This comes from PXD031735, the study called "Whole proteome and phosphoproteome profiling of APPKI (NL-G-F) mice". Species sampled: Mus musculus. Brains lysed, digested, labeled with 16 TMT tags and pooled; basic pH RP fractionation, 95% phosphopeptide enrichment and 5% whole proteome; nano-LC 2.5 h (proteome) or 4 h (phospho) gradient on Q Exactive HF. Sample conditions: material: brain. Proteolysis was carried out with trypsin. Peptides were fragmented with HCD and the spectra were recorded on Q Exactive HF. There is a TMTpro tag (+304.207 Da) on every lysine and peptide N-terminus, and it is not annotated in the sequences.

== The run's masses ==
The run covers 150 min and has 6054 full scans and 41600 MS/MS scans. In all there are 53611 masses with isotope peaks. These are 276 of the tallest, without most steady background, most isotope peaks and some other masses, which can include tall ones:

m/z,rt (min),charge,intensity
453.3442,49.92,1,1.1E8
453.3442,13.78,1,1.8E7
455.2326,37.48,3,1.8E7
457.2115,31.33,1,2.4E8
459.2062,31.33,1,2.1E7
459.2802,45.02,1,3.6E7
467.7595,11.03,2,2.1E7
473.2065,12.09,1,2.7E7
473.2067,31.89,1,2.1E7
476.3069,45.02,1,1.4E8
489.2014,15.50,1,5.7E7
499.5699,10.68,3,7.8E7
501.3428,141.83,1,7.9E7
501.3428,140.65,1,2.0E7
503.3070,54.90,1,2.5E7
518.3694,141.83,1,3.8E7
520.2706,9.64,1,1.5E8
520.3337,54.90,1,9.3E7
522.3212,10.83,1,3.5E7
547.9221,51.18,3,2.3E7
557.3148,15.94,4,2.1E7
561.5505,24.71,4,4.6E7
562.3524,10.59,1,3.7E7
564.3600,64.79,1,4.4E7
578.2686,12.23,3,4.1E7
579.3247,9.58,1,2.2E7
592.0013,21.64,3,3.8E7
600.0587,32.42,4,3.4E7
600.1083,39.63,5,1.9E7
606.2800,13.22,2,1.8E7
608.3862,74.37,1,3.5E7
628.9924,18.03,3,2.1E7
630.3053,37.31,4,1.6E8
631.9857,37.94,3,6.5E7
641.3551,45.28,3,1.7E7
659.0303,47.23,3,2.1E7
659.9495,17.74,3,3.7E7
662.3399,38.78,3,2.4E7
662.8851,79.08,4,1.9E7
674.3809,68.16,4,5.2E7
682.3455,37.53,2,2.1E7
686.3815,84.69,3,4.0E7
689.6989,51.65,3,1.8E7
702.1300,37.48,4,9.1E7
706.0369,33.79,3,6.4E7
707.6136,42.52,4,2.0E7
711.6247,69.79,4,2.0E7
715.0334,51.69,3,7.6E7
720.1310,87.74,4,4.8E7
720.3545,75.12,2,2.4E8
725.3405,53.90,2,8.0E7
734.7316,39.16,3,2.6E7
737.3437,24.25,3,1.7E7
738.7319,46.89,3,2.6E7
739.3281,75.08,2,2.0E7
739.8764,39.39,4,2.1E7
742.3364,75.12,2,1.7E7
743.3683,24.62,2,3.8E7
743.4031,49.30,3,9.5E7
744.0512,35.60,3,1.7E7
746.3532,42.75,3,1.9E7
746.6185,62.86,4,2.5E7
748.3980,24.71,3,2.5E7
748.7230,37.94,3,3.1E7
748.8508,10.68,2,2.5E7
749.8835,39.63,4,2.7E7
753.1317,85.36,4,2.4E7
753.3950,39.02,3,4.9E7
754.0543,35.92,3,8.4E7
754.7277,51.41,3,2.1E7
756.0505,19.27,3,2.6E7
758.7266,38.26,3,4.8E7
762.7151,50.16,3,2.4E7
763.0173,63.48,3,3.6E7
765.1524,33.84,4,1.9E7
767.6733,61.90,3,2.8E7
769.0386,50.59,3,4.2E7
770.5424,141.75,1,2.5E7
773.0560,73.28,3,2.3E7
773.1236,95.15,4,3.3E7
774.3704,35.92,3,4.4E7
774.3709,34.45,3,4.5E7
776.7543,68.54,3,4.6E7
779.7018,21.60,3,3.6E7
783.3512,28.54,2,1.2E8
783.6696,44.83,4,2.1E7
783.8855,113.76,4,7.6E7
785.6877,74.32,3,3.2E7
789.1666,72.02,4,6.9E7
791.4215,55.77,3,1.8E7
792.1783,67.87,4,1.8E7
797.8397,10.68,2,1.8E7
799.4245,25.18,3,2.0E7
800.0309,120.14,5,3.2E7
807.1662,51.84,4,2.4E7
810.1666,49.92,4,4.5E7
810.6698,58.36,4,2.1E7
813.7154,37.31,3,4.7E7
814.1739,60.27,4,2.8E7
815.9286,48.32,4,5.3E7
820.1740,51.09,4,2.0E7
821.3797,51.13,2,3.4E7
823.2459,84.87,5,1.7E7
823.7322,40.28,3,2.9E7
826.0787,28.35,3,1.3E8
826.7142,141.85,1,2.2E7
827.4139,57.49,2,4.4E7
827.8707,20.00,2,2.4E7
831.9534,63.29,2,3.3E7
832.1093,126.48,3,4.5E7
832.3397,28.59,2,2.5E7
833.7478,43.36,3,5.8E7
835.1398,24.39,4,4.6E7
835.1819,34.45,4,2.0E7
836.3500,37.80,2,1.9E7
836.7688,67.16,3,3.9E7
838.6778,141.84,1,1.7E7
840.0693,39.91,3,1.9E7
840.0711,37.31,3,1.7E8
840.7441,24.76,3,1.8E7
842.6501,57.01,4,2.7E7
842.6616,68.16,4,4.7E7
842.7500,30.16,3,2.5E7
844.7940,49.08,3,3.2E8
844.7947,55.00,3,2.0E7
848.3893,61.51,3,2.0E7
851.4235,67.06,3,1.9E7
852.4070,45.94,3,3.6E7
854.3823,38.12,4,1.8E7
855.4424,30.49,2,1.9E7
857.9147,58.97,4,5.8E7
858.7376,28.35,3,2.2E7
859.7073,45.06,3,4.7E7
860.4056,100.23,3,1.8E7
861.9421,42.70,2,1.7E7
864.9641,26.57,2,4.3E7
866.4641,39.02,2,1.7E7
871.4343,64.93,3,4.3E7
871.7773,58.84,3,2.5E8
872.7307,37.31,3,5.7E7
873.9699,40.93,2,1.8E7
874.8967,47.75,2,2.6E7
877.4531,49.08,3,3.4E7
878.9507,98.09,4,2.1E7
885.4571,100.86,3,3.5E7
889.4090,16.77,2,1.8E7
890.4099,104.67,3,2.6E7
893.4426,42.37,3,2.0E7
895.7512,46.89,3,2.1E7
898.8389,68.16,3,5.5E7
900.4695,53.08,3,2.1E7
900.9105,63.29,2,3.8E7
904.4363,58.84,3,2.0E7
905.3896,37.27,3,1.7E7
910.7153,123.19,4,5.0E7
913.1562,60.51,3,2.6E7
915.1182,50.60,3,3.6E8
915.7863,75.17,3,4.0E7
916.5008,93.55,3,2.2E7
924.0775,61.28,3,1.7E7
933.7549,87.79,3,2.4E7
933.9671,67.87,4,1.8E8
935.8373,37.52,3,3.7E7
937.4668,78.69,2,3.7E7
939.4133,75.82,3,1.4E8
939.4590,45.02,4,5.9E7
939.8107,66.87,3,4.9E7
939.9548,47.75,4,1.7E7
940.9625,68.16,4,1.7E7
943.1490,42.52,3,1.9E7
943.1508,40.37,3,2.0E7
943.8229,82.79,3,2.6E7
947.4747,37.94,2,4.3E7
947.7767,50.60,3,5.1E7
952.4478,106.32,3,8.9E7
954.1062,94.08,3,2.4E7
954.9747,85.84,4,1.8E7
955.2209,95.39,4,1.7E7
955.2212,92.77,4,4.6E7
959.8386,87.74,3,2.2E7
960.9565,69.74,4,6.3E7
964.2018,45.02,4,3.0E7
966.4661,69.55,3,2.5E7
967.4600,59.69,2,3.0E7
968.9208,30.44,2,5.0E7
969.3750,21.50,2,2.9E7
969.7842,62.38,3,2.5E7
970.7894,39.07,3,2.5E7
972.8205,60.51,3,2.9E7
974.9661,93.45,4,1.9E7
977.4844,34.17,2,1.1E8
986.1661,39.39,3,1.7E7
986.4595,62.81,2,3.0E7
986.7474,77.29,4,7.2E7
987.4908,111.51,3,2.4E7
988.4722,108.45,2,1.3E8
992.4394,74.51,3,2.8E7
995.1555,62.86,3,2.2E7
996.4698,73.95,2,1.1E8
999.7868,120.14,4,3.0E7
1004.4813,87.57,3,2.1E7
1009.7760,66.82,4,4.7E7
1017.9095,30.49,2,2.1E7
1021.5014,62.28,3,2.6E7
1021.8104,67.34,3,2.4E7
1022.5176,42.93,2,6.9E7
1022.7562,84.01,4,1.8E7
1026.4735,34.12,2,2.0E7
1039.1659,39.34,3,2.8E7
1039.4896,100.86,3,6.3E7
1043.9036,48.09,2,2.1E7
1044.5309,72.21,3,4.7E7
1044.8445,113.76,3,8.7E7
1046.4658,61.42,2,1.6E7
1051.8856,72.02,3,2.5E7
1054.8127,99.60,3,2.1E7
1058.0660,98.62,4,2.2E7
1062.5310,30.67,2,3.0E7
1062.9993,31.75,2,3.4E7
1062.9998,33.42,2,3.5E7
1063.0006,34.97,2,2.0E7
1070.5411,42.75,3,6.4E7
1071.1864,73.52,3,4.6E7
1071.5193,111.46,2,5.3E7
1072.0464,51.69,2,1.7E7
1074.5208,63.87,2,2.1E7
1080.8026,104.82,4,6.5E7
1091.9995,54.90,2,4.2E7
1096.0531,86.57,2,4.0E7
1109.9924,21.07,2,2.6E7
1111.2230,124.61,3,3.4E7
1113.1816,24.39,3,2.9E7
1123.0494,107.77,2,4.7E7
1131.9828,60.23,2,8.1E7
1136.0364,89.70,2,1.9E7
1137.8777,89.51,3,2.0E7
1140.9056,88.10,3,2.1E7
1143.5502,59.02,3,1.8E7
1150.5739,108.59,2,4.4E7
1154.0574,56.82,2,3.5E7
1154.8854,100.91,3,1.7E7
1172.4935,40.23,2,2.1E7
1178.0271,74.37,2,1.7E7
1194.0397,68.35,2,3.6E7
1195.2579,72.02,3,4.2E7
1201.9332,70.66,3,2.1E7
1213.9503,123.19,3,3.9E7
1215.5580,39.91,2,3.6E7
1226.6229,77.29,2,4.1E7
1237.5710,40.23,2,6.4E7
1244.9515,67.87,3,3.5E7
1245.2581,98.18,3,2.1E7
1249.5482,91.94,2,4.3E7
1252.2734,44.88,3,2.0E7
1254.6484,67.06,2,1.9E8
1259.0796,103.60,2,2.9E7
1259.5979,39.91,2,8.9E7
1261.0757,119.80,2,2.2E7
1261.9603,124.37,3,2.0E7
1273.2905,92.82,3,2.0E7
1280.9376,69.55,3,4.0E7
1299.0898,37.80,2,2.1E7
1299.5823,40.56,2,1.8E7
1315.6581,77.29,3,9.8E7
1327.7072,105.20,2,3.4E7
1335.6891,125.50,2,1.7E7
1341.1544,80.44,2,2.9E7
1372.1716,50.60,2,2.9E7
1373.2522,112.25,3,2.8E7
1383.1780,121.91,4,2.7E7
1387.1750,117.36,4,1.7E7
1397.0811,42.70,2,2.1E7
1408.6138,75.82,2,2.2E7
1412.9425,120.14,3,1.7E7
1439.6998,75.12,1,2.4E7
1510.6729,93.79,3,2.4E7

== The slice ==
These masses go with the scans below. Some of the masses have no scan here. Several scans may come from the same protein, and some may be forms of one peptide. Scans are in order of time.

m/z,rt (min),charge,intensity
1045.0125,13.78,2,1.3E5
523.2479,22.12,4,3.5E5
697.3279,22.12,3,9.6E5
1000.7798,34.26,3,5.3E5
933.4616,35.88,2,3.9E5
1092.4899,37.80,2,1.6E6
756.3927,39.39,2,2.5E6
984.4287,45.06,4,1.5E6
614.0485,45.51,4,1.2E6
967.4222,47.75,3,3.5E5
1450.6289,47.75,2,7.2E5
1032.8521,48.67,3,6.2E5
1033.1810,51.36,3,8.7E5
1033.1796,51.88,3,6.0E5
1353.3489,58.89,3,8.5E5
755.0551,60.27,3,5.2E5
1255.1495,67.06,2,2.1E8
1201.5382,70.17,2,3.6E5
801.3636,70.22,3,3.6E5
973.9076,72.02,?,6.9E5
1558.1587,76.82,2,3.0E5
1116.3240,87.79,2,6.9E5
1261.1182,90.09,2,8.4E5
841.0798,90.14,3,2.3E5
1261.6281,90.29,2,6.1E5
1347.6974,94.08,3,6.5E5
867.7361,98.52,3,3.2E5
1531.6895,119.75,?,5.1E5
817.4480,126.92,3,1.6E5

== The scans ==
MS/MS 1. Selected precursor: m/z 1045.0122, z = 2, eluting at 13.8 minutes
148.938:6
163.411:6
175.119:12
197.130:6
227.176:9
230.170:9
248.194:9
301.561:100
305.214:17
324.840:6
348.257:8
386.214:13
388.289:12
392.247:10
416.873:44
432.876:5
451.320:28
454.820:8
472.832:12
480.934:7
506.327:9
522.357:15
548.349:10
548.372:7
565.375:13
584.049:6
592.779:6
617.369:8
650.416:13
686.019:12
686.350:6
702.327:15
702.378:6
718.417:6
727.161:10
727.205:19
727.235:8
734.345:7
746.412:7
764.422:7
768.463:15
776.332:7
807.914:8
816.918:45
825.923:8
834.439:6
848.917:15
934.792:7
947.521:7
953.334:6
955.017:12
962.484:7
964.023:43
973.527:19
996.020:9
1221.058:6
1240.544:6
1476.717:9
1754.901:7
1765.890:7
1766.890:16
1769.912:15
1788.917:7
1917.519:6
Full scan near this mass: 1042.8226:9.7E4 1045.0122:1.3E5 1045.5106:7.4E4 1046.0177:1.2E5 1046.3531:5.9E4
Labelled peaks:
305.214 tag ion
392.247 b1
451.320 y1
522.357 y2
548.349 b2
617.369 b3-H2O
746.412 b4-H2O
764.422 b4
962.484 b6-H3PO4
996.020 precursor-H3PO4(2+)
Best match: SRSES(ph)ETSTM(ox)AAK
Match confidence: 0.30
Next best: SRSESETS(ph)TM(ox)AAK (confidence 0.20); SRSESET(ph)STM(ox)AAK (confidence 0.15); SRS(ph)ESETSTM(ox)AAK (confidence 0.10); none of these (confidence 0.25)
Protein: Protein ARK2N (Ark2n, Q8BH50), if the peptide is right

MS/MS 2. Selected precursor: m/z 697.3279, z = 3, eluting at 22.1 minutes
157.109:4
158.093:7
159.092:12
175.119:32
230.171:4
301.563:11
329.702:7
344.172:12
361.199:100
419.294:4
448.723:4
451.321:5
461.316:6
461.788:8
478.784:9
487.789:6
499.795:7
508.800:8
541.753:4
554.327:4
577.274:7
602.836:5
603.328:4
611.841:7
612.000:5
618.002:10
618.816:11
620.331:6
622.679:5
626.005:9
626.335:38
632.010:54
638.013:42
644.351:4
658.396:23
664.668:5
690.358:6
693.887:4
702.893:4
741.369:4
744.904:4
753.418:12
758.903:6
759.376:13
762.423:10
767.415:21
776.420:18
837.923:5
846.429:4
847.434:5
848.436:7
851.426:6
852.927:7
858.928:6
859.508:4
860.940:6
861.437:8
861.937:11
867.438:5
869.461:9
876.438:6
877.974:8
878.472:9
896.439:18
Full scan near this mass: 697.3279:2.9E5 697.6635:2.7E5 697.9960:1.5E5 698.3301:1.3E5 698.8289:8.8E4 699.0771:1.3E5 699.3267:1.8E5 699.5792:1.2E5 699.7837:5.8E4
Labelled peaks:
157.109 y1-H2O
158.093 y1-NH3
159.092 imm. W
175.119 y1
329.702 b4-H3PO4(2+)
344.172 y2-NH3
361.199 y2
448.723 y7-H3PO4(2+)
461.316 b1
499.795 b7-H3PO4(2+)
577.274 y4
618.816 y10-H3PO4(2+)
658.396 b4-H3PO4
664.668 precursor-H3PO4(3+)
690.358 y5
759.376 y6-H3PO4
896.439 y7-H3PO4
Best match: RGAS(ph)PSRHS(ph)ISEWR
Match confidence: 0.95
Next best: RGAS(ph)PSRHSIS(ph)EWR (confidence 0.05)
Protein: Membrane-associated phosphatidylinositol transfer protein 2 (Pitpnm2, Q6ZPQ6)

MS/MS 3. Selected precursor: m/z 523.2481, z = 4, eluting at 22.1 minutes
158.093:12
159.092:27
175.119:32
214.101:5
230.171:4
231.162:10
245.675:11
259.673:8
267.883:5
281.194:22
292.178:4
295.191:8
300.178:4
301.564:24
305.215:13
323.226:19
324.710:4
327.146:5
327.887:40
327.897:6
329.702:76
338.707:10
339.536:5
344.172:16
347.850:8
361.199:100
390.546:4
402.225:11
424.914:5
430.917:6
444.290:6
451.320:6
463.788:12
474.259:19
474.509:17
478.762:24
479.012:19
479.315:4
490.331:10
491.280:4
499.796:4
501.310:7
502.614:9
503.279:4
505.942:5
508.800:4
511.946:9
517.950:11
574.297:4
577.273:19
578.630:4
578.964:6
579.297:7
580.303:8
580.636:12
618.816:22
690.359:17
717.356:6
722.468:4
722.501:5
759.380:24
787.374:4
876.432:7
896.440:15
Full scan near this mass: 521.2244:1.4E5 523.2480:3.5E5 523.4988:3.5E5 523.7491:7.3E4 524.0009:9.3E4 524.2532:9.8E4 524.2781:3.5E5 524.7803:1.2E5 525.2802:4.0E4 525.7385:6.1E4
The same neutral mass as scan 2, at another charge and at about the same time. Shared peaks include scan 2's y1, y2, y4 and y5.
Labelled peaks:
158.093 y1-NH3
159.092 imm. W
175.119 y1
231.162 b1(2+)
259.673 b2(2+)
295.191 b3(2+)
305.215 tag ion
329.702 b4-H3PO4(2+)
344.172 y2-NH3
361.199 y2
499.796 b7-H3PO4(2+)
501.310 b2-NH3
577.273 y4
618.816 y10-H3PO4(2+)
690.359 y5
759.380 y6-H3PO4
896.440 y7-H3PO4
Best match: RGAS(ph)PSRHS(ph)ISEWR
Match confidence: 0.95
Next best: -
Protein: Membrane-associated phosphatidylinositol transfer protein 2 (Pitpnm2, Q6ZPQ6)

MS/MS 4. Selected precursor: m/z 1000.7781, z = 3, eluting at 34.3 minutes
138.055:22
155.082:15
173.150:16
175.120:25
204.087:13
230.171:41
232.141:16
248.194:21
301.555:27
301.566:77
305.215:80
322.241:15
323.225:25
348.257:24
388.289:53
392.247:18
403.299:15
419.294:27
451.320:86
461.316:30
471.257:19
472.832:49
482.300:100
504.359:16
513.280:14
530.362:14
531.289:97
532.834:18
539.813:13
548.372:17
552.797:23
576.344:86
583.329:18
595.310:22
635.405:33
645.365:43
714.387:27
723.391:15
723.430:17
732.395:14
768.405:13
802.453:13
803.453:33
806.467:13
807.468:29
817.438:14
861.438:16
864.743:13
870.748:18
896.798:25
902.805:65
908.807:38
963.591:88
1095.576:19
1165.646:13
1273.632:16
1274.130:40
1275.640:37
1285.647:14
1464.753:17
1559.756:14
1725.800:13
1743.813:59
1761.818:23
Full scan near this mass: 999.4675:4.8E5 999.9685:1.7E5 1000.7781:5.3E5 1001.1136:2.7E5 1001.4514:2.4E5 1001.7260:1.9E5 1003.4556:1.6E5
Labelled peaks:
175.120 y1
232.141 y2
305.215 tag ion
461.316 b1
482.300 y6(2+)
513.280 y5-H2O
531.289 y5
539.813 y7(2+)
576.344 b2
583.329 y8(2+)
645.365 b3-H3PO4
732.395 b4-H3PO4
768.405 y12-H3PO4(2+)
861.438 b5-H3PO4
963.591 y6
1165.646 y8
1464.753 y11-H3PO4
Best match: RDS(ph)SES(ph)QLAST(ph)ESDKPTTGR
Match confidence: 0.20
Next best: RDS(ph)SES(ph)QLAS(ph)TESDKPTTGR (confidence 0.20); RDSS(ph)ES(ph)QLAST(ph)ESDKPTTGR (confidence 0.15); RDSS(ph)ES(ph)QLAS(ph)TESDKPTTGR (confidence 0.15); none of these (confidence 0.30)
Protein: Protein ARK2N (Ark2n, Q8BH50), if the peptide is right

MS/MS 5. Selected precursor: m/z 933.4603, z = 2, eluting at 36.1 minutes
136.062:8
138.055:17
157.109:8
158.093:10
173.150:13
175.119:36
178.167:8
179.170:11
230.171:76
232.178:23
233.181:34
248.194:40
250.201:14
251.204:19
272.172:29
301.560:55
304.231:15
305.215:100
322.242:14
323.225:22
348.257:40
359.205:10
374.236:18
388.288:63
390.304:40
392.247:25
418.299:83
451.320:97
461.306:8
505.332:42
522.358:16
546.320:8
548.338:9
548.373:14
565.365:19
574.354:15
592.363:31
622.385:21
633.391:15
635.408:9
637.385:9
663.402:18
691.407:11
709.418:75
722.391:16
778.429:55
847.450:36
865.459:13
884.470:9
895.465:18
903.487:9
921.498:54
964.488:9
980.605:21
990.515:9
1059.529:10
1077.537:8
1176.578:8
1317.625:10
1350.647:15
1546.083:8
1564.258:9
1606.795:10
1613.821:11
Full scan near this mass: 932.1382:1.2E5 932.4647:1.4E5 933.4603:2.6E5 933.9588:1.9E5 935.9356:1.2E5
Labelled peaks:
305.215 tag ion
390.304 a1
418.299 b1
451.320 y1
505.332 b2
548.338 y2-NH3
565.365 y2
574.354 b3-H2O
592.363 b3
622.385 y3
635.408 a4
663.402 b4
691.407 y4-H2O
709.418 y4
778.429 b5
847.450 b6-H3PO4
884.470 precursor-H3PO4(2+)
903.487 y6-H2O
921.498 y6
990.515 y7-H3PO4
1059.529 b8-H3PO4
1176.578 y9-H3PO4
1317.625 b11-H3PO4
1350.647 y11-H3PO4
Best match: LSSADS(ph)PDSGNK
Match confidence: 0.99
Next best: -
Protein: Sickle tail protein (Skt, A2AQ25)

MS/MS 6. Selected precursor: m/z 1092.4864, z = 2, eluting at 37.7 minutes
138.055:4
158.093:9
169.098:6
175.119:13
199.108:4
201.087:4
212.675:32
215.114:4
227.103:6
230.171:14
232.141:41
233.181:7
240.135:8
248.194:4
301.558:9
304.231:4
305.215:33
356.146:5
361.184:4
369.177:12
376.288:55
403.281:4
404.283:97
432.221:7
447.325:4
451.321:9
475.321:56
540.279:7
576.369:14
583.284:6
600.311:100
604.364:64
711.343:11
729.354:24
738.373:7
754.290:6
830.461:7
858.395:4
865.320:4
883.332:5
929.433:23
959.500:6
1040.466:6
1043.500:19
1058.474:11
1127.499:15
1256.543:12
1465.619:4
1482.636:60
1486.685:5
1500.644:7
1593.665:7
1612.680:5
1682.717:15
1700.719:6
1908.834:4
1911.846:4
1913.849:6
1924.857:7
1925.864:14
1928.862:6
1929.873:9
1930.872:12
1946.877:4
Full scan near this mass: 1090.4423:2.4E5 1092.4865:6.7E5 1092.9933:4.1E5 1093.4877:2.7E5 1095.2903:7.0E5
Labelled peaks:
158.093 y1-NH3
169.098 int PA
175.119 y1
199.108 int EP-CO
201.087 int AE
215.114 y2-NH3
227.103 int EP
232.141 y2
240.135 int PAA
305.215 tag ion
356.146 int EPE
361.184 y3
369.177 int EPAA
376.288 a1
404.283 b1
432.221 y4
447.325 a2
475.321 b2
576.369 a3
583.284 y6-NH3
600.311 y6
604.364 b3
711.343 y7-H2O
729.354 y7
830.461 b5
858.395 y8
929.433 y9
959.500 b6
1040.466 y10-H2O
1043.500 precursor-H3PO4(2+)
1058.474 y10
1127.499 y11-H3PO4
1256.543 y12-H3PO4
1482.636 y14-H3PO4
1486.685 b11-H3PO4
1682.717 y16-H3PO4
Best match: VAEPEES(ph)EAEEPAAEGR
Match confidence: 0.99
Next best: -
Protein: Matrix-remodeling-associated protein 7 (Mxra7, Q9CZH7)

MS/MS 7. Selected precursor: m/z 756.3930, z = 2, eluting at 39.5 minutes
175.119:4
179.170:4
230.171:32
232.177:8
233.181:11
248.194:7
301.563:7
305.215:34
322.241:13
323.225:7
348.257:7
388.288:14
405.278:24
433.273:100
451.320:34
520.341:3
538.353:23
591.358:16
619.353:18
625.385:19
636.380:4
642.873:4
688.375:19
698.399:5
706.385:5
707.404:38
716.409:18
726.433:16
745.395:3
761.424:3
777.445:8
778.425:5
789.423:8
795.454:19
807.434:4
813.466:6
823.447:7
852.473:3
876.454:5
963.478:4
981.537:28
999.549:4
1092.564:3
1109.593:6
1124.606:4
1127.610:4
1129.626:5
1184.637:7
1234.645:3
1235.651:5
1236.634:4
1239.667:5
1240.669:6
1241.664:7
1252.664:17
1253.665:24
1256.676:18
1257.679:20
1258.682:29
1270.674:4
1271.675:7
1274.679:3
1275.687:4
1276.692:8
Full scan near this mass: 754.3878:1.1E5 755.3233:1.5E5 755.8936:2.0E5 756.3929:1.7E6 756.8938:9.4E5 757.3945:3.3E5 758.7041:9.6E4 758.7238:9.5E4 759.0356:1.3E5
Labelled peaks:
305.215 tag ion
405.278 a1
433.273 b1
451.320 y1
520.341 y2-H2O
538.353 y2
591.358 a2
619.353 b2
625.385 y3
688.375 b3-H3PO4
707.404 precursor-H3PO4(2+)
726.433 y4
789.423 b4-H3PO4
795.454 y5-H3PO4
876.454 b5-H3PO4
963.478 b6-H3PO4
981.537 y6-H3PO4
Best match: QWS(ph)TSSK
Match confidence: 0.75
Next best: QWST(ph)SSK (confidence 0.15); QWSTS(ph)SK (confidence 0.05)
Protein: Membrane-associated phosphatidylinositol transfer protein 2 (Pitpnm2, Q6ZPQ6)

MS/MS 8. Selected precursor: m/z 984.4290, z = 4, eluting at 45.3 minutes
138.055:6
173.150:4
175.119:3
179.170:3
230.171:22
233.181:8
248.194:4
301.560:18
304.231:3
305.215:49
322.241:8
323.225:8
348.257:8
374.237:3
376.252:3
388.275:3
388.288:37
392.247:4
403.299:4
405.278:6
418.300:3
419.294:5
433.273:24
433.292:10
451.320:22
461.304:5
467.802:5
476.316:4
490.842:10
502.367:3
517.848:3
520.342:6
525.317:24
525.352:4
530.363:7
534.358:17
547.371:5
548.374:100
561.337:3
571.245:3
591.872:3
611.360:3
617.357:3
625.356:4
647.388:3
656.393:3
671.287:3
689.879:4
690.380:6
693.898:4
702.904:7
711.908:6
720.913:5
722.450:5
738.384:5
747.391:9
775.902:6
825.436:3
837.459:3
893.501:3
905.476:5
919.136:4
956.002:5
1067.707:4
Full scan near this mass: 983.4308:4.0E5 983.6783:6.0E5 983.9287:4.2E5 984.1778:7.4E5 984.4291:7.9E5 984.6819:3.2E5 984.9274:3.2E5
Labelled peaks: nothing assigned
Best match: unknown

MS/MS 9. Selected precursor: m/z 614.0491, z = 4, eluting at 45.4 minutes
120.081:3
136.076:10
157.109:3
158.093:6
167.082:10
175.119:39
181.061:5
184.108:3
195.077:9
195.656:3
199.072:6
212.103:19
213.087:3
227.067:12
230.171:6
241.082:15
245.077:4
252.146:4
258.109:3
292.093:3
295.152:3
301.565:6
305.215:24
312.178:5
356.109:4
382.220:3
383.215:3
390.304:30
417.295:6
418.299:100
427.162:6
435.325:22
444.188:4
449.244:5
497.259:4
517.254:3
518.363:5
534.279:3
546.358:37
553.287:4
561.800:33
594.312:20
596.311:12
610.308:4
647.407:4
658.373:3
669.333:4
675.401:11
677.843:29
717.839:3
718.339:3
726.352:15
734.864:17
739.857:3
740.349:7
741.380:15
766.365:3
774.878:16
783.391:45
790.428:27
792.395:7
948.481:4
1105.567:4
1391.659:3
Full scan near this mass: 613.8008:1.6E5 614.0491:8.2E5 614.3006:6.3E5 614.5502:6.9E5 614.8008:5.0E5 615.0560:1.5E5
Labelled peaks:
120.081 imm. F
136.076 imm. Y
157.109 y1-H2O
158.093 y1-NH3
175.119 y1
184.108 int PN-CO
212.103 int PN
213.087 int DP
227.067 int ED-H2O
245.077 int ED
258.109 int QE
295.152 y2-NH3
305.215 tag ion
312.178 y2
382.220 int PQR
383.215 y3
390.304 a1
418.299 b1
449.244 y7(2+)
497.259 y4
518.363 a2
546.358 b2
553.287 y9-NH3(2+)
561.800 y9(2+)
594.312 y5
596.311 y10-H3PO4(2+)
647.407 a3
658.373 b3-NH3
675.401 b3
677.843 y11-H3PO4(2+)
734.864 y12-H3PO4(2+)
741.380 y6
783.391 y13-H3PO4(2+)
790.428 b4
1105.567 y9-NH3
Best match: LQEDPNYS(ph)PQRFPNAHR
Match confidence: 0.99
Next best: -
Protein: Large proline-rich protein BAG6 (Bag6, Q9Z1R2)

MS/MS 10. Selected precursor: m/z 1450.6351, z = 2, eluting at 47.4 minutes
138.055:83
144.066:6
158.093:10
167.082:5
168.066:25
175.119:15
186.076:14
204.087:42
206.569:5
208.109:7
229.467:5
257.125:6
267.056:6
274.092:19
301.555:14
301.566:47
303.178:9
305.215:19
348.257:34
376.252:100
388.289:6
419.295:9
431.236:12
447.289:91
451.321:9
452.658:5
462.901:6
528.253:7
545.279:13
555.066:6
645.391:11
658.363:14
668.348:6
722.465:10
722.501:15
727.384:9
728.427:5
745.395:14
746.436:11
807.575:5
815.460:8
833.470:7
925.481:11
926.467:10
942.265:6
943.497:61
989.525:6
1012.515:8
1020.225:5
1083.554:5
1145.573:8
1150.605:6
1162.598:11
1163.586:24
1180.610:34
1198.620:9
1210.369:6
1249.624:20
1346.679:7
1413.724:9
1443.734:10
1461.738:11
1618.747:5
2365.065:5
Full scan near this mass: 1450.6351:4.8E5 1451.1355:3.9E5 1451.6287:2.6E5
Labelled peaks:
158.093 y1-NH3
175.119 y1
257.125 int QGA
303.178 y3
305.215 tag ion
348.257 a1
376.252 b1
419.295 a2
431.236 y4
447.289 b2
528.253 y5-NH3
545.279 y5
645.391 b4
658.363 y6
727.384 y7-H2O
728.427 b5-H2O
745.395 y7
746.436 b5
815.460 b6-H2O
833.470 b6
925.481 y9-H2O
926.467 y9-NH3
943.497 y9
989.525 b8-H3PO4
1012.515 y10-H3PO4
1083.554 y11-H3PO4
1180.610 y12-H3PO4
1461.738 y15-H3PO4
Best match: AAPTTSS(ph)SS(ph)SPPSPAS(ph)PTSLNQGAR
Match confidence: 0.50
Next best: AAPTTSSS(ph)S(ph)SPPSPAS(ph)PTSLNQGAR (confidence 0.35); AAPTTSS(ph)S(ph)SSPPSPAS(ph)PTSLNQGAR (confidence 0.05)
Protein: Sickle tail protein (Skt, A2AQ25)

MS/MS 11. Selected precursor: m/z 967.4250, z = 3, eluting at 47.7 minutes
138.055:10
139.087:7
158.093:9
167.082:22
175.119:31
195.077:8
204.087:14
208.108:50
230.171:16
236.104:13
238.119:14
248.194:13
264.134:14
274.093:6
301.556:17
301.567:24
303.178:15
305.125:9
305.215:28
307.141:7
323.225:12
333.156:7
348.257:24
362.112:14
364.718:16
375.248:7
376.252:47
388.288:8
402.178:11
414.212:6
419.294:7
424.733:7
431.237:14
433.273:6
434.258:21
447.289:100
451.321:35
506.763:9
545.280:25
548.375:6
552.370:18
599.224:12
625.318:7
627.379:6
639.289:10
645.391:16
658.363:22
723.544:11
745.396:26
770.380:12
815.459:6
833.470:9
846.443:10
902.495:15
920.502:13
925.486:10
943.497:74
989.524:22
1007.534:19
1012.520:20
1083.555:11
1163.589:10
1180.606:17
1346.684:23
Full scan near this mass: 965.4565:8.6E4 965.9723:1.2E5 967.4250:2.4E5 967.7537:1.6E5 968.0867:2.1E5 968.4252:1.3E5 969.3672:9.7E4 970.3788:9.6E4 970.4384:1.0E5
Labelled peaks:
158.093 y1-NH3
175.119 y1
303.178 y3
305.215 tag ion
348.257 a1
362.112 int S(ph)PP
376.252 b1
414.212 y4-NH3
419.294 a2
431.237 y4
447.289 b2
506.763 y10-H3PO4(2+)
545.280 y5
627.379 b4-H2O
645.391 b4
658.363 y6
745.396 y7
815.459 b6-H2O
833.470 b6
846.443 y8
902.495 b7-H2O
920.502 b7
925.486 y9-H2O
943.497 y9
989.524 b8-H2O
1007.534 b8
1012.520 y10-H3PO4
1083.555 y11-H3PO4
1163.589 b10-H3PO4
1180.606 y12-H3PO4
Best match: AAPTTSSSSS(ph)PPS(ph)PAS(ph)PTSLNQGAR
Match confidence: 0.85
Next best: AAPTTSSSS(ph)SPPS(ph)PAS(ph)PTSLNQGAR (confidence 0.15)
Protein: Sickle tail protein (Skt, A2AQ25)

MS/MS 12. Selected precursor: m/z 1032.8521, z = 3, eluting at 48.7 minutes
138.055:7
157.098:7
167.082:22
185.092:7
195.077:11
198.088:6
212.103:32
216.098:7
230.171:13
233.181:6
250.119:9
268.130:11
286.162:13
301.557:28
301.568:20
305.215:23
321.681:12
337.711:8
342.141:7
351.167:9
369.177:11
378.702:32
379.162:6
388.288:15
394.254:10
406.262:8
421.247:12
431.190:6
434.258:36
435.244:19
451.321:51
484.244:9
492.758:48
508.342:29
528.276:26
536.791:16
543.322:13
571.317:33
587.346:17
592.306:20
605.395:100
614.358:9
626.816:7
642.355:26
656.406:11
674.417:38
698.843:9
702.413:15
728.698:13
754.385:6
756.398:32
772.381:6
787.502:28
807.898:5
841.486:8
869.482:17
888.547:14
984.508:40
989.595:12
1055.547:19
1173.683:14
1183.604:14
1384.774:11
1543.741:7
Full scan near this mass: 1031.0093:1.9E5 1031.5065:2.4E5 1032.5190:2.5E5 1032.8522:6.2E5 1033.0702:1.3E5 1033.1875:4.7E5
Labelled peaks:
157.098 int PS-CO
167.082 int PS-H2O
185.092 int PS
198.088 int QS-H2O
212.103 int PN
216.098 int QS
286.162 b2(2+)
305.215 tag ion
321.681 b3(2+)
337.711 y4-H3PO4(2+)
378.702 b4(2+)
394.254 y5-H3PO4(2+)
406.262 a1
434.258 b1
435.244 b5(2+)
451.321 y1
484.244 b6-NH3(2+)
492.758 b6(2+)
508.342 y2
528.276 b7(2+)
543.322 a2
571.317 b2
587.346 y9-H3PO4(2+)
592.306 b8(2+)
605.395 y3
614.358 a3
626.816 b9-H2O(2+)
642.355 b3
674.417 y4-H3PO4
698.843 b11-H2O(2+)
754.385 y4-H2O
756.398 b4
787.502 y5-H3PO4
841.486 a5
869.482 b5
888.547 y6-H3PO4
984.508 b6
989.595 y7-H3PO4
1055.547 b7
1173.683 y9-H3PO4
1183.604 b8
1384.774 y11-H3PO4
Best match: EHANIDAQSGSQAPNPSTTIS(ph)PGK via the M+1 peak
Match confidence: 0.85
Next best: EHANIDAQSGSQ(deam)APNPSTTIS(ph)PGK (confidence 0.10)
Protein: NAD-dependent protein deacetylase sirtuin-2 (Sirt2, Q8VDQ8)

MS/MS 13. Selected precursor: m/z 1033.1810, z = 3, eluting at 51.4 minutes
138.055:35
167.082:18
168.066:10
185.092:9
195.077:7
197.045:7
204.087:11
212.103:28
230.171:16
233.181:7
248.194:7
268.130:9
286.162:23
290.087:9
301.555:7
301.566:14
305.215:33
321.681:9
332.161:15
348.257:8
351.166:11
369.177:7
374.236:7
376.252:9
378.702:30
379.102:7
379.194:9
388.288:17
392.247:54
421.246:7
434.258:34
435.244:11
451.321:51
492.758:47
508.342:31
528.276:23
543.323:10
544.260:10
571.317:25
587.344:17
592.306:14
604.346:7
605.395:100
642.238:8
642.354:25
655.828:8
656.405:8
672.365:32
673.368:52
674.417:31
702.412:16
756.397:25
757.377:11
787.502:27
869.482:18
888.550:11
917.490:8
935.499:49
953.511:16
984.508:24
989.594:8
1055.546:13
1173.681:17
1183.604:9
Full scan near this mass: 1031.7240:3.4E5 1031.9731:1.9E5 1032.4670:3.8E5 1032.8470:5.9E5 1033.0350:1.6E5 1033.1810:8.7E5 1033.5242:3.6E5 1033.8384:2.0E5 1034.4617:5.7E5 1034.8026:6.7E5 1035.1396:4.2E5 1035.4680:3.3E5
Labelled peaks:
167.082 int PS-H2O
185.092 int PS
212.103 int PN
286.162 b2(2+)
305.215 tag ion
321.681 b3(2+)
378.702 b4(2+)
434.258 b1
435.244 b5(2+)
451.321 y1
492.758 b6(2+)
508.342 y2
528.276 b7(2+)
543.323 a2
571.317 b2
587.344 y9-H3PO4(2+)
592.306 b8(2+)
605.395 y3
642.354 b3
674.417 y4-H3PO4
756.397 b4
787.502 y5-H3PO4
869.482 b5
888.550 y6-H3PO4
984.508 b6
989.594 y7-H3PO4
1055.546 b7
1173.681 y9-H3PO4
1183.604 b8
Best match: EHANIDAQSGSQAPNPSTTIS(ph)PGK via the M+2 peak
Match confidence: 0.98
Next best: -
Protein: NAD-dependent protein deacetylase sirtuin-2 (Sirt2, Q8VDQ8)

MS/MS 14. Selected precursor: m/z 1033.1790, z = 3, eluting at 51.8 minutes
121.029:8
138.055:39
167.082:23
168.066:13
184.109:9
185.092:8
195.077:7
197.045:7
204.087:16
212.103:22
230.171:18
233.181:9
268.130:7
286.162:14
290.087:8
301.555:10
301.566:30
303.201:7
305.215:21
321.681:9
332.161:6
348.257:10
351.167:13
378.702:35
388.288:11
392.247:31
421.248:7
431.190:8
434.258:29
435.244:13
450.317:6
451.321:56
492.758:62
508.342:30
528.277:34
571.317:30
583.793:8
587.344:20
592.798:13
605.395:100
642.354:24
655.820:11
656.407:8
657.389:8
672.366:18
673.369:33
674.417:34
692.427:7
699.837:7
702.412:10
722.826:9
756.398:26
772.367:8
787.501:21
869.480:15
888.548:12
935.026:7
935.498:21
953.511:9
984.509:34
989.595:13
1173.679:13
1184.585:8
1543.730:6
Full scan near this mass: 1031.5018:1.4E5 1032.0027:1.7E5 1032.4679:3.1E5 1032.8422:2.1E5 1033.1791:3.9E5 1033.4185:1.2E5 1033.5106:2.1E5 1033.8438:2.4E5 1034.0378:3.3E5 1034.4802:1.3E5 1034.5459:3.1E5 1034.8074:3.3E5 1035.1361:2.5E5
Labelled peaks:
167.082 int PS-H2O
184.109 int PN-CO
185.092 int PS
212.103 int PN
286.162 b2(2+)
303.201 y3(2+)
305.215 tag ion
321.681 b3(2+)
378.702 b4(2+)
434.258 b1
435.244 b5(2+)
451.321 y1
492.758 b6(2+)
508.342 y2
528.277 b7(2+)
571.317 b2
583.793 b8-NH3(2+)
587.344 y9-H3PO4(2+)
605.395 y3
642.354 b3
655.820 b10-NH3(2+)
674.417 y4-H3PO4
756.398 b4
787.501 y5-H3PO4
869.480 b5
888.548 y6-H3PO4
984.509 b6
989.595 y7-H3PO4
1173.679 y9-H3PO4
Best match: EHANIDAQSGSQAPNPSTTIS(ph)PGK via the M+2 peak
Match confidence: 0.85
Next best: none of these (confidence 0.15)
Protein: NAD-dependent protein deacetylase sirtuin-2 (Sirt2, Q8VDQ8)

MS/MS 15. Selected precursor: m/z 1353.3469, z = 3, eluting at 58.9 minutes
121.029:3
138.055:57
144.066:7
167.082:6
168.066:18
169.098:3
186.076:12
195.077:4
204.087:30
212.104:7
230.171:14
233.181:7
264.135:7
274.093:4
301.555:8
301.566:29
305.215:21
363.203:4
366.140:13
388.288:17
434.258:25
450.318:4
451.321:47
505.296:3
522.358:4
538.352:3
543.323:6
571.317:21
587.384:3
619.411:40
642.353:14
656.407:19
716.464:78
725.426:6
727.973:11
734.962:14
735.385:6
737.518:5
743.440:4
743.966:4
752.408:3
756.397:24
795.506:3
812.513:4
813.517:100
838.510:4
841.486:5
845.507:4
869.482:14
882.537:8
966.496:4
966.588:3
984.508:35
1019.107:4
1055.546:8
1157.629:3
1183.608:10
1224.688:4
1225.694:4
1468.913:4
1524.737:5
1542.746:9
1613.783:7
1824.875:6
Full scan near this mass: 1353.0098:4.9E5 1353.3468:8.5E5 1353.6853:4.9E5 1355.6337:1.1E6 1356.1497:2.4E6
Labelled peaks:
169.098 int AP
212.104 int PN
305.215 tag ion
363.203 int PPPA
434.258 b1
451.321 y1
522.358 y2
543.323 a2
571.317 b2
587.384 int PGK
619.411 y3
642.353 b3
716.464 y4
734.962 y9-H3PO4(2+)
756.397 b4
813.517 y5
841.486 a5
869.482 b5
882.537 y6-H3PO4
966.496 b6-H2O
984.508 b6
1055.546 b7
1183.608 b8
1468.913 y9-H3PO4
1524.737 b12-H2O
1542.746 b12
1613.783 b13
1824.875 b15
Best match: EHANIDAQSGSQAPNPSTTIS(ph)PGKS(ph)PPPAK via the M+1 peak
Match confidence: 0.65
Next best: EHANIDAQSGSQAPNPS(ph)TTISPGKS(ph)PPPAK via the M+1 peak (confidence 0.15); EHANIDAQSGSQAPNPSTT(ph)ISPGKS(ph)PPPAK via the M+1 peak (confidence 0.10); EHANIDAQSGSQAPNPST(ph)TISPGKS(ph)PPPAK via the M+1 peak (confidence 0.10)
Protein: NAD-dependent protein deacetylase sirtuin-2 (Sirt2, Q8VDQ8)

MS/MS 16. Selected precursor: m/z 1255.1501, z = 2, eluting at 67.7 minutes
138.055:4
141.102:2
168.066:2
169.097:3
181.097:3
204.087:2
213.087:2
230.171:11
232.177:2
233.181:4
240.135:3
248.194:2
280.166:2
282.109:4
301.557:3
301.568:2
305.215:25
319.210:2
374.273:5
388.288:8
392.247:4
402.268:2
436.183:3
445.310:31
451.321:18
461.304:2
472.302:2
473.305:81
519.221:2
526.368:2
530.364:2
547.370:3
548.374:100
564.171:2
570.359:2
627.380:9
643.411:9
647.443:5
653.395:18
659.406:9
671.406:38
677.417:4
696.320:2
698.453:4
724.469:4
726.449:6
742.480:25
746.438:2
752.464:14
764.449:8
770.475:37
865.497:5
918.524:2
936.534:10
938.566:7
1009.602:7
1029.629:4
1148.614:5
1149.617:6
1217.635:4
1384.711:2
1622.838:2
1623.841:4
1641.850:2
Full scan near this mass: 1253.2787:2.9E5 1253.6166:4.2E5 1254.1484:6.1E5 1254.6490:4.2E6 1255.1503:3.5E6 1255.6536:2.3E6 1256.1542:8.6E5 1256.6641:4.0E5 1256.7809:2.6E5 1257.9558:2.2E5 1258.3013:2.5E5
Labelled peaks: nothing assigned
Best match: unidentified

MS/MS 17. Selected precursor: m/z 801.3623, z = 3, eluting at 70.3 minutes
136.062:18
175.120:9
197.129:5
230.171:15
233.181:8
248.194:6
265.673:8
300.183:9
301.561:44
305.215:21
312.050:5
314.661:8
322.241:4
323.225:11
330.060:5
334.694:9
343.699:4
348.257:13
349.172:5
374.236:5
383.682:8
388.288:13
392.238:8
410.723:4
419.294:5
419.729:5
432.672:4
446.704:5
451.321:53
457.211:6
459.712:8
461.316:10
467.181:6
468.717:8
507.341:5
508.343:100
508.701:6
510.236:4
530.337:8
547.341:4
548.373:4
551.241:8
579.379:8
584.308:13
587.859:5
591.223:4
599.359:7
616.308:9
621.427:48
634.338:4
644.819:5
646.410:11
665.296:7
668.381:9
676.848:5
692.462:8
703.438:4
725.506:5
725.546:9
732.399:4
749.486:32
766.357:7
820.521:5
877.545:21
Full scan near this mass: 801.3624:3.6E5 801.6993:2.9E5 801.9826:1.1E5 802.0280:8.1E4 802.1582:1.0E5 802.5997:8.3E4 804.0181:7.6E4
Labelled peaks:
265.673 b2-H3PO4(2+)
305.215 tag ion
314.661 b2(2+)
349.172 b3-H3PO4(2+)
432.672 b4-H3PO4(2+)
451.321 y1
461.316 b1
508.343 y2
530.337 b2-H3PO4
621.427 y3
692.462 y4
749.486 y5
820.521 y6
877.545 y7
Best match: RS(ph)S(ph)S(ph)STM(ox)LDGAGALGK
Match confidence: 0.85
Next best: RS(ph)S(ph)SS(ph)TM(ox)LDGAGALGK (confidence 0.05)
Protein: Membrane-associated phosphatidylinositol transfer protein 2 (Pitpnm2, Q6ZPQ6)

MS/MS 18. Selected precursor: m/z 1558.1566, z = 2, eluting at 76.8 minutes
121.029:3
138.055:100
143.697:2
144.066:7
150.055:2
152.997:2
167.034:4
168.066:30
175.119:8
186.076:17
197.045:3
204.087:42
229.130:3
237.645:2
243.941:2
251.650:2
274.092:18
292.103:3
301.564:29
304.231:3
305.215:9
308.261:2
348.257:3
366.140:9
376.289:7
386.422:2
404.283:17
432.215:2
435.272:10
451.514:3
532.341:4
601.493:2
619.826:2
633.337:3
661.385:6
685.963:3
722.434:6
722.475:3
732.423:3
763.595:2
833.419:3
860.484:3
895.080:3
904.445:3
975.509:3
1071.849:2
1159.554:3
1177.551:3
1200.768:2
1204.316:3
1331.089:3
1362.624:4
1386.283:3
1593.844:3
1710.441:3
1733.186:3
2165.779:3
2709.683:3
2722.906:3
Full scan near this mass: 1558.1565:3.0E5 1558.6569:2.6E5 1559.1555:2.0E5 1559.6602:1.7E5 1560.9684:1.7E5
Labelled peaks:
175.119 y1
305.215 tag ion
376.289 a1
404.283 b1
435.272 y3
532.341 b2
633.337 y5-CH4SO
661.385 b3
732.423 b4
833.419 y7-CH4SO
860.484 b5
975.509 b6
1159.554 b8-H2O
1177.551 y11-CH4SO
1362.624 y14-CH4SO
Best match: VQEAQDSDS(ph)DTEGGATGGEAEM(ox)DFLR
Match confidence: 0.35
Next best: VQEAQDSDSDT(ph)EGGATGGEAEM(ox)DFLR (confidence 0.25); VQEAQDSDSDTEGGAT(ph)GGEAEM(ox)DFLR (confidence 0.20); VQEAQDS(ph)DSDTEGGATGGEAEM(ox)DFLR (confidence 0.10)
Protein: NAD-dependent protein deacetylase sirtuin-2 (Sirt2, Q8VDQ8)

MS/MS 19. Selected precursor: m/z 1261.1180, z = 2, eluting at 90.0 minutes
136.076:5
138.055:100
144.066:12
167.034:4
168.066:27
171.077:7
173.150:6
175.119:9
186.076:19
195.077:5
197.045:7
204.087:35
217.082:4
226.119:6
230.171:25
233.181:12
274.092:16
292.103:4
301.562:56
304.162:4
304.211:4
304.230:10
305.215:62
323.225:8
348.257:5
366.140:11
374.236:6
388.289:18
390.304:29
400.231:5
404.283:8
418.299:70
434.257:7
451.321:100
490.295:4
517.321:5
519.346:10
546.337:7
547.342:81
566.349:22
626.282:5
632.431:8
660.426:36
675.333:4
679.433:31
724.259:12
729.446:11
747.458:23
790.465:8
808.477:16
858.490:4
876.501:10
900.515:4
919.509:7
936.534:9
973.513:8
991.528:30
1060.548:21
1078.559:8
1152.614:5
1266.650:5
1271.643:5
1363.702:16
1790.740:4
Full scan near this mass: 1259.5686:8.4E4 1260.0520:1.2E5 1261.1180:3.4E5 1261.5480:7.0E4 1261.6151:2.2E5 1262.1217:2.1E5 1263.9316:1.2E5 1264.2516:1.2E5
Labelled peaks:
217.082 int SE
305.215 tag ion
390.304 a1
418.299 b1
451.321 y1
519.346 a2
547.342 b2
566.349 y2
632.431 a3
660.426 b3
679.433 y3
729.446 b4-H2O
747.458 b4
790.465 y4-H2O
808.477 y4
858.490 b5-H2O
876.501 b5
919.509 y5-NH3
936.534 y5
973.513 b6-H2O
991.528 b6
1060.548 b7-H3PO4
1152.614 y7
1266.650 y8
1271.643 b9-H3PO4
1363.702 y9
Best match: LELSEDS(ph)PNSEQELDK
Match confidence: 0.99
Next best: -
Protein: Sickle tail protein (Skt, A2AQ25)

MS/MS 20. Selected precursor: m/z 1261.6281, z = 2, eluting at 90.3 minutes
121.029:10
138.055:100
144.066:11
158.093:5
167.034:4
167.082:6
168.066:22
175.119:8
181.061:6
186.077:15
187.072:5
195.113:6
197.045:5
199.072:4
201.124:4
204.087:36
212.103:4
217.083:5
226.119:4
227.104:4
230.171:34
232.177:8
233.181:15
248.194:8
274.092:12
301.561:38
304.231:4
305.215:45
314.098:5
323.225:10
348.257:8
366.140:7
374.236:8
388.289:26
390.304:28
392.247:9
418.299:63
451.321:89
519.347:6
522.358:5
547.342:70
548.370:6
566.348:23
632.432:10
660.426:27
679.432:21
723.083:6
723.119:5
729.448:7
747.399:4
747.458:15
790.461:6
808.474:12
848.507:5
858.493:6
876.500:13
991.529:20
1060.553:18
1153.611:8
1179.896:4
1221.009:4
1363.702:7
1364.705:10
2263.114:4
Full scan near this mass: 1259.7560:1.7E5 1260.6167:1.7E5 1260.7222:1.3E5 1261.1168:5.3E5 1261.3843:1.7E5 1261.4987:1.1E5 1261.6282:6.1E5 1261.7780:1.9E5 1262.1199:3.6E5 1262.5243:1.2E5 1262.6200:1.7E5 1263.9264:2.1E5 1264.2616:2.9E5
Labelled peaks:
199.072 int SE-H2O
201.124 int LS
212.103 int PN
217.083 int SE
305.215 tag ion
390.304 a1
418.299 b1
451.321 y1
519.347 a2
547.342 b2
566.348 y2
632.432 a3
660.426 b3
679.432 y3
729.448 b4-H2O
747.458 b4
790.461 y4-H2O
808.474 y4
848.507 a5
858.493 b5-H2O
876.500 b5
991.529 b6
1060.553 b7-H3PO4
1363.702 y9
1364.705 y9+i
Best match: LELSEDS(ph)PNSEQELDK via the M+1 peak
Match confidence: 0.90
Next best: -
Protein: Sickle tail protein (Skt, A2AQ25)

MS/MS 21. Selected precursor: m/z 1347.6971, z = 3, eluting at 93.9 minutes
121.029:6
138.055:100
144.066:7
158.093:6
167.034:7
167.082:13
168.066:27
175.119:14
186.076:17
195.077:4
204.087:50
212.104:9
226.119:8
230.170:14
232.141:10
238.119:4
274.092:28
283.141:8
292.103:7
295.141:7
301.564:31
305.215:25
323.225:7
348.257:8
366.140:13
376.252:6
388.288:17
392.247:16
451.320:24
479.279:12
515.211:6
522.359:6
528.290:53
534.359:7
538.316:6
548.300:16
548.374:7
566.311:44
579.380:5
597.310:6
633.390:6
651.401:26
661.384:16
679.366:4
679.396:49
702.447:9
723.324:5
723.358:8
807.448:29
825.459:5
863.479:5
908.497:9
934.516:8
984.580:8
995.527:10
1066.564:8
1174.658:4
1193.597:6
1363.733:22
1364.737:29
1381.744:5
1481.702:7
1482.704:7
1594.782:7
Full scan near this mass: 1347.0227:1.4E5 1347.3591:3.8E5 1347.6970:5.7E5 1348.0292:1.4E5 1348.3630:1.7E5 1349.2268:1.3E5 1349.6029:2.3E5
Labelled peaks:
158.093 y1-NH3
175.119 y1
232.141 y2
283.141 int PNA
305.215 tag ion
392.247 b1
479.279 b2
515.211 int PSASGD
528.290 y5
538.316 a3
548.300 b3-H2O
566.311 b3
597.310 y6-H3PO4
651.401 a4
661.384 b4-H2O
679.396 b4
702.447 int PATK
807.448 y8-H3PO4
863.479 b6
908.497 y9-H3PO4
934.516 b7
995.527 y10-H3PO4
1066.564 y11-H3PO4
1193.597 b10
1363.733 y14-H3PO4
1364.737 y14-H3PO4+i
1481.702 b13
1482.704 b13+i
1594.782 b14
Best match: SSSLPSASGDSSNLPNAPATKPSIASTPLS(ph)PQAGR via the M+2 peak
Match confidence: 0.70
Next best: SSSLPSASGDSSNLPNAPATKPSIAST(ph)PLSPQAGR via the M+2 peak (confidence 0.30)
Protein: Sickle tail protein (Skt, A2AQ25)

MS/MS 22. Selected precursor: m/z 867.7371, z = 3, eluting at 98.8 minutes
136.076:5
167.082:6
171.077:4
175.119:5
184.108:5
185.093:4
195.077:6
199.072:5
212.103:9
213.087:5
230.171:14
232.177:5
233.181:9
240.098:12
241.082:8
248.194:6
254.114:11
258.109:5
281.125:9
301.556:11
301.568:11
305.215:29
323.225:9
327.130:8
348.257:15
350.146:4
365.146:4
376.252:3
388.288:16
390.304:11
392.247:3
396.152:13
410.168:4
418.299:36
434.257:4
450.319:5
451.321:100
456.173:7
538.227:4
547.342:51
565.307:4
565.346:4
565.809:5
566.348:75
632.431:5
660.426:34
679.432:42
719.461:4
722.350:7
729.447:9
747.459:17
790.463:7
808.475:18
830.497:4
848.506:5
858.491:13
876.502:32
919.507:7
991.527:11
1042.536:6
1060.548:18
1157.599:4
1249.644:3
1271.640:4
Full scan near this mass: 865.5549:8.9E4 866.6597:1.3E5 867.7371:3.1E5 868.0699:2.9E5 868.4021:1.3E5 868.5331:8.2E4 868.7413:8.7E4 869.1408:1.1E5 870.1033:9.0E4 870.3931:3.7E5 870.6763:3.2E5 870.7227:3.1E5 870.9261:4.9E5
Compared with scan 19, the neutral mass is about 79.97 Da heavier. Recurring here: scan 19's b3, b4, b5, b6, y1, y2, y3 and y4.
Labelled peaks:
184.108 int PN-CO
212.103 int PN
240.098 int EQ-H2O
258.109 int EQ
305.215 tag ion
390.304 a1
418.299 b1
451.321 y1
547.342 b2
566.348 y2
632.431 a3
660.426 b3
679.432 y3
719.461 a4
729.447 b4-H2O
747.459 b4
790.463 y4-H2O
808.475 y4
848.506 a5
858.491 b5-H2O
876.502 b5
919.507 y5-NH3
991.527 b6
1060.548 b7-H3PO4
1157.599 b8-H3PO4
1271.640 b9-H3PO4
Best match: LELSEDS(ph)PNS(ph)EQELDK
Match confidence: 0.99
Next best: -
Protein: Sickle tail protein (Skt, A2AQ25)

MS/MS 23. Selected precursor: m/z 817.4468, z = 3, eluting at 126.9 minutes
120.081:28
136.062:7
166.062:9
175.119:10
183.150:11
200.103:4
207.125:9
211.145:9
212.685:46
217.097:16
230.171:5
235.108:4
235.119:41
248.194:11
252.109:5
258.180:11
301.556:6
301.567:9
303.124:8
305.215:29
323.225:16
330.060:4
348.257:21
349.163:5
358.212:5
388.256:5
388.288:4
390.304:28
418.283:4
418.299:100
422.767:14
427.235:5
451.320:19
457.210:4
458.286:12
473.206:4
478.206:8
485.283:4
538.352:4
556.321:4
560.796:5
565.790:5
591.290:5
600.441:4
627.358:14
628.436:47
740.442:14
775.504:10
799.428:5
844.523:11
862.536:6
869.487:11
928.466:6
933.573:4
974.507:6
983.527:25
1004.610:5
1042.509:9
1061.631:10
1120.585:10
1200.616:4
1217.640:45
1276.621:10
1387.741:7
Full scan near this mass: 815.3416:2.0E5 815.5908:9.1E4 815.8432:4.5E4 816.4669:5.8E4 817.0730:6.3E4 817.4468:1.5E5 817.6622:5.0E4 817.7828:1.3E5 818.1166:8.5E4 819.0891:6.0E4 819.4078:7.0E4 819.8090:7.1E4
Labelled peaks: nothing assigned
Best match: no confident match

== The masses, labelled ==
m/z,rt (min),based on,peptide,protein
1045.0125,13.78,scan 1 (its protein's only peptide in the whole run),SRSES(ph)ETSTM(ox)AAK (only a guess),"Ark2n, if the peptide is right (rests on one peptide)"
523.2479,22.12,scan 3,RGAS(ph)PSRHS(ph)ISEWR,Pitpnm2
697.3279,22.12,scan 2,RGAS(ph)PSRHS(ph)ISEWR (site uncertain),Pitpnm2
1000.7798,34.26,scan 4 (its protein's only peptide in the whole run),RDS(ph)SES(ph)QLAST(ph)ESDKPTTGR (only a guess),"Ark2n, if the peptide is right (rests on one peptide)"
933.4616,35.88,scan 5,LSSADS(ph)PDSGNK,Skt
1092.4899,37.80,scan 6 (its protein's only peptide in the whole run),VAEPEES(ph)EAEEPAAEGR,Mxra7 (rests on one peptide)
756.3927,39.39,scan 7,QWS(ph)TSSK (site uncertain),Pitpnm2
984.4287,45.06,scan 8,unlabelled,-
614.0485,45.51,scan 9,LQEDPNYS(ph)PQRFPNAHR,Bag6
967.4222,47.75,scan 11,AAPTTSSSSS(ph)PPS(ph)PAS(ph)PTSLNQGAR (site uncertain),Skt
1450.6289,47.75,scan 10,AAPTTSS(ph)SS(ph)SPPSPAS(ph)PTSLNQGAR (site uncertain),Skt
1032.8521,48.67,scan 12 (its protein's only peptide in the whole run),EHANIDAQSGSQAPNPSTTIS(ph)PGK via the M+1 peak,Sirt2 (rests on one peptide)
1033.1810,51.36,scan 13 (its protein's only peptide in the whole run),EHANIDAQSGSQAPNPSTTIS(ph)PGK via the M+2 peak,Sirt2 (rests on one peptide)
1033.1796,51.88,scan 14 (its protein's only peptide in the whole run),EHANIDAQSGSQAPNPSTTIS(ph)PGK via the M+2 peak,Sirt2 (rests on one peptide)
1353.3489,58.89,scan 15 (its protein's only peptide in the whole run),EHANIDAQSGSQAPNPSTTIS(ph)PGKS(ph)PPPAK via the M+1 peak (site uncertain),Sirt2 (rests on one peptide)
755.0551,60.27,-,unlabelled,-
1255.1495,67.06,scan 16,unlabelled,-
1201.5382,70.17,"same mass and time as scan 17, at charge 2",RS(ph)S(ph)S(ph)STM(ox)LDGAGALGK (site uncertain),Pitpnm2
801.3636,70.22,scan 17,RS(ph)S(ph)S(ph)STM(ox)LDGAGALGK (site uncertain),Pitpnm2
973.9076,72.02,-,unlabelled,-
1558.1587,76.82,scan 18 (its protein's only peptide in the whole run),VQEAQDSDS(ph)DTEGGATGGEAEM(ox)DFLR (site uncertain),Sirt2 (rests on one peptide)
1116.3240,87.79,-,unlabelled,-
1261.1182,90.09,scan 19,LELSEDS(ph)PNSEQELDK,Skt
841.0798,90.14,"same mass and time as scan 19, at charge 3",LELSEDS(ph)PNSEQELDK,Skt
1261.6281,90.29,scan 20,LELSEDS(ph)PNSEQELDK via the M+1 peak,Skt
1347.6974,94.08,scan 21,SSSLPSASGDSSNLPNAPATKPSIASTPLS(ph)PQAGR via the M+2 peak (site uncertain),Skt
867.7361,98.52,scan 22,LELSEDS(ph)PNS(ph)EQELDK,Skt
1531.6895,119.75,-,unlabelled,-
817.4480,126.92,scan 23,unlabelled,-

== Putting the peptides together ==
- Scans 2, 3, 7 and 17: 3 peptides of Membrane-associated phosphatidylinositol transfer protein 2 (Pitpnm2, Q6ZPQ6). These scans cover residues 300-306, 313-326 and 685-700 of its 1335 residues.
- Scans 5, 10, 11, 19, 20, 21 and 22: 4 peptides of Sickle tail protein (Skt, A2AQ25). These scans cover residues 1029-1044, 1549-1560, 1814-1848 and 1890-1914 of its 1946 residues.
- Scans 12, 13, 14, 15 and 18: 3 peptides of NAD-dependent protein deacetylase sirtuin-2 (Sirt2, Q8VDQ8). These scans cover residues 17-42 and 348-377 of its 389 residues.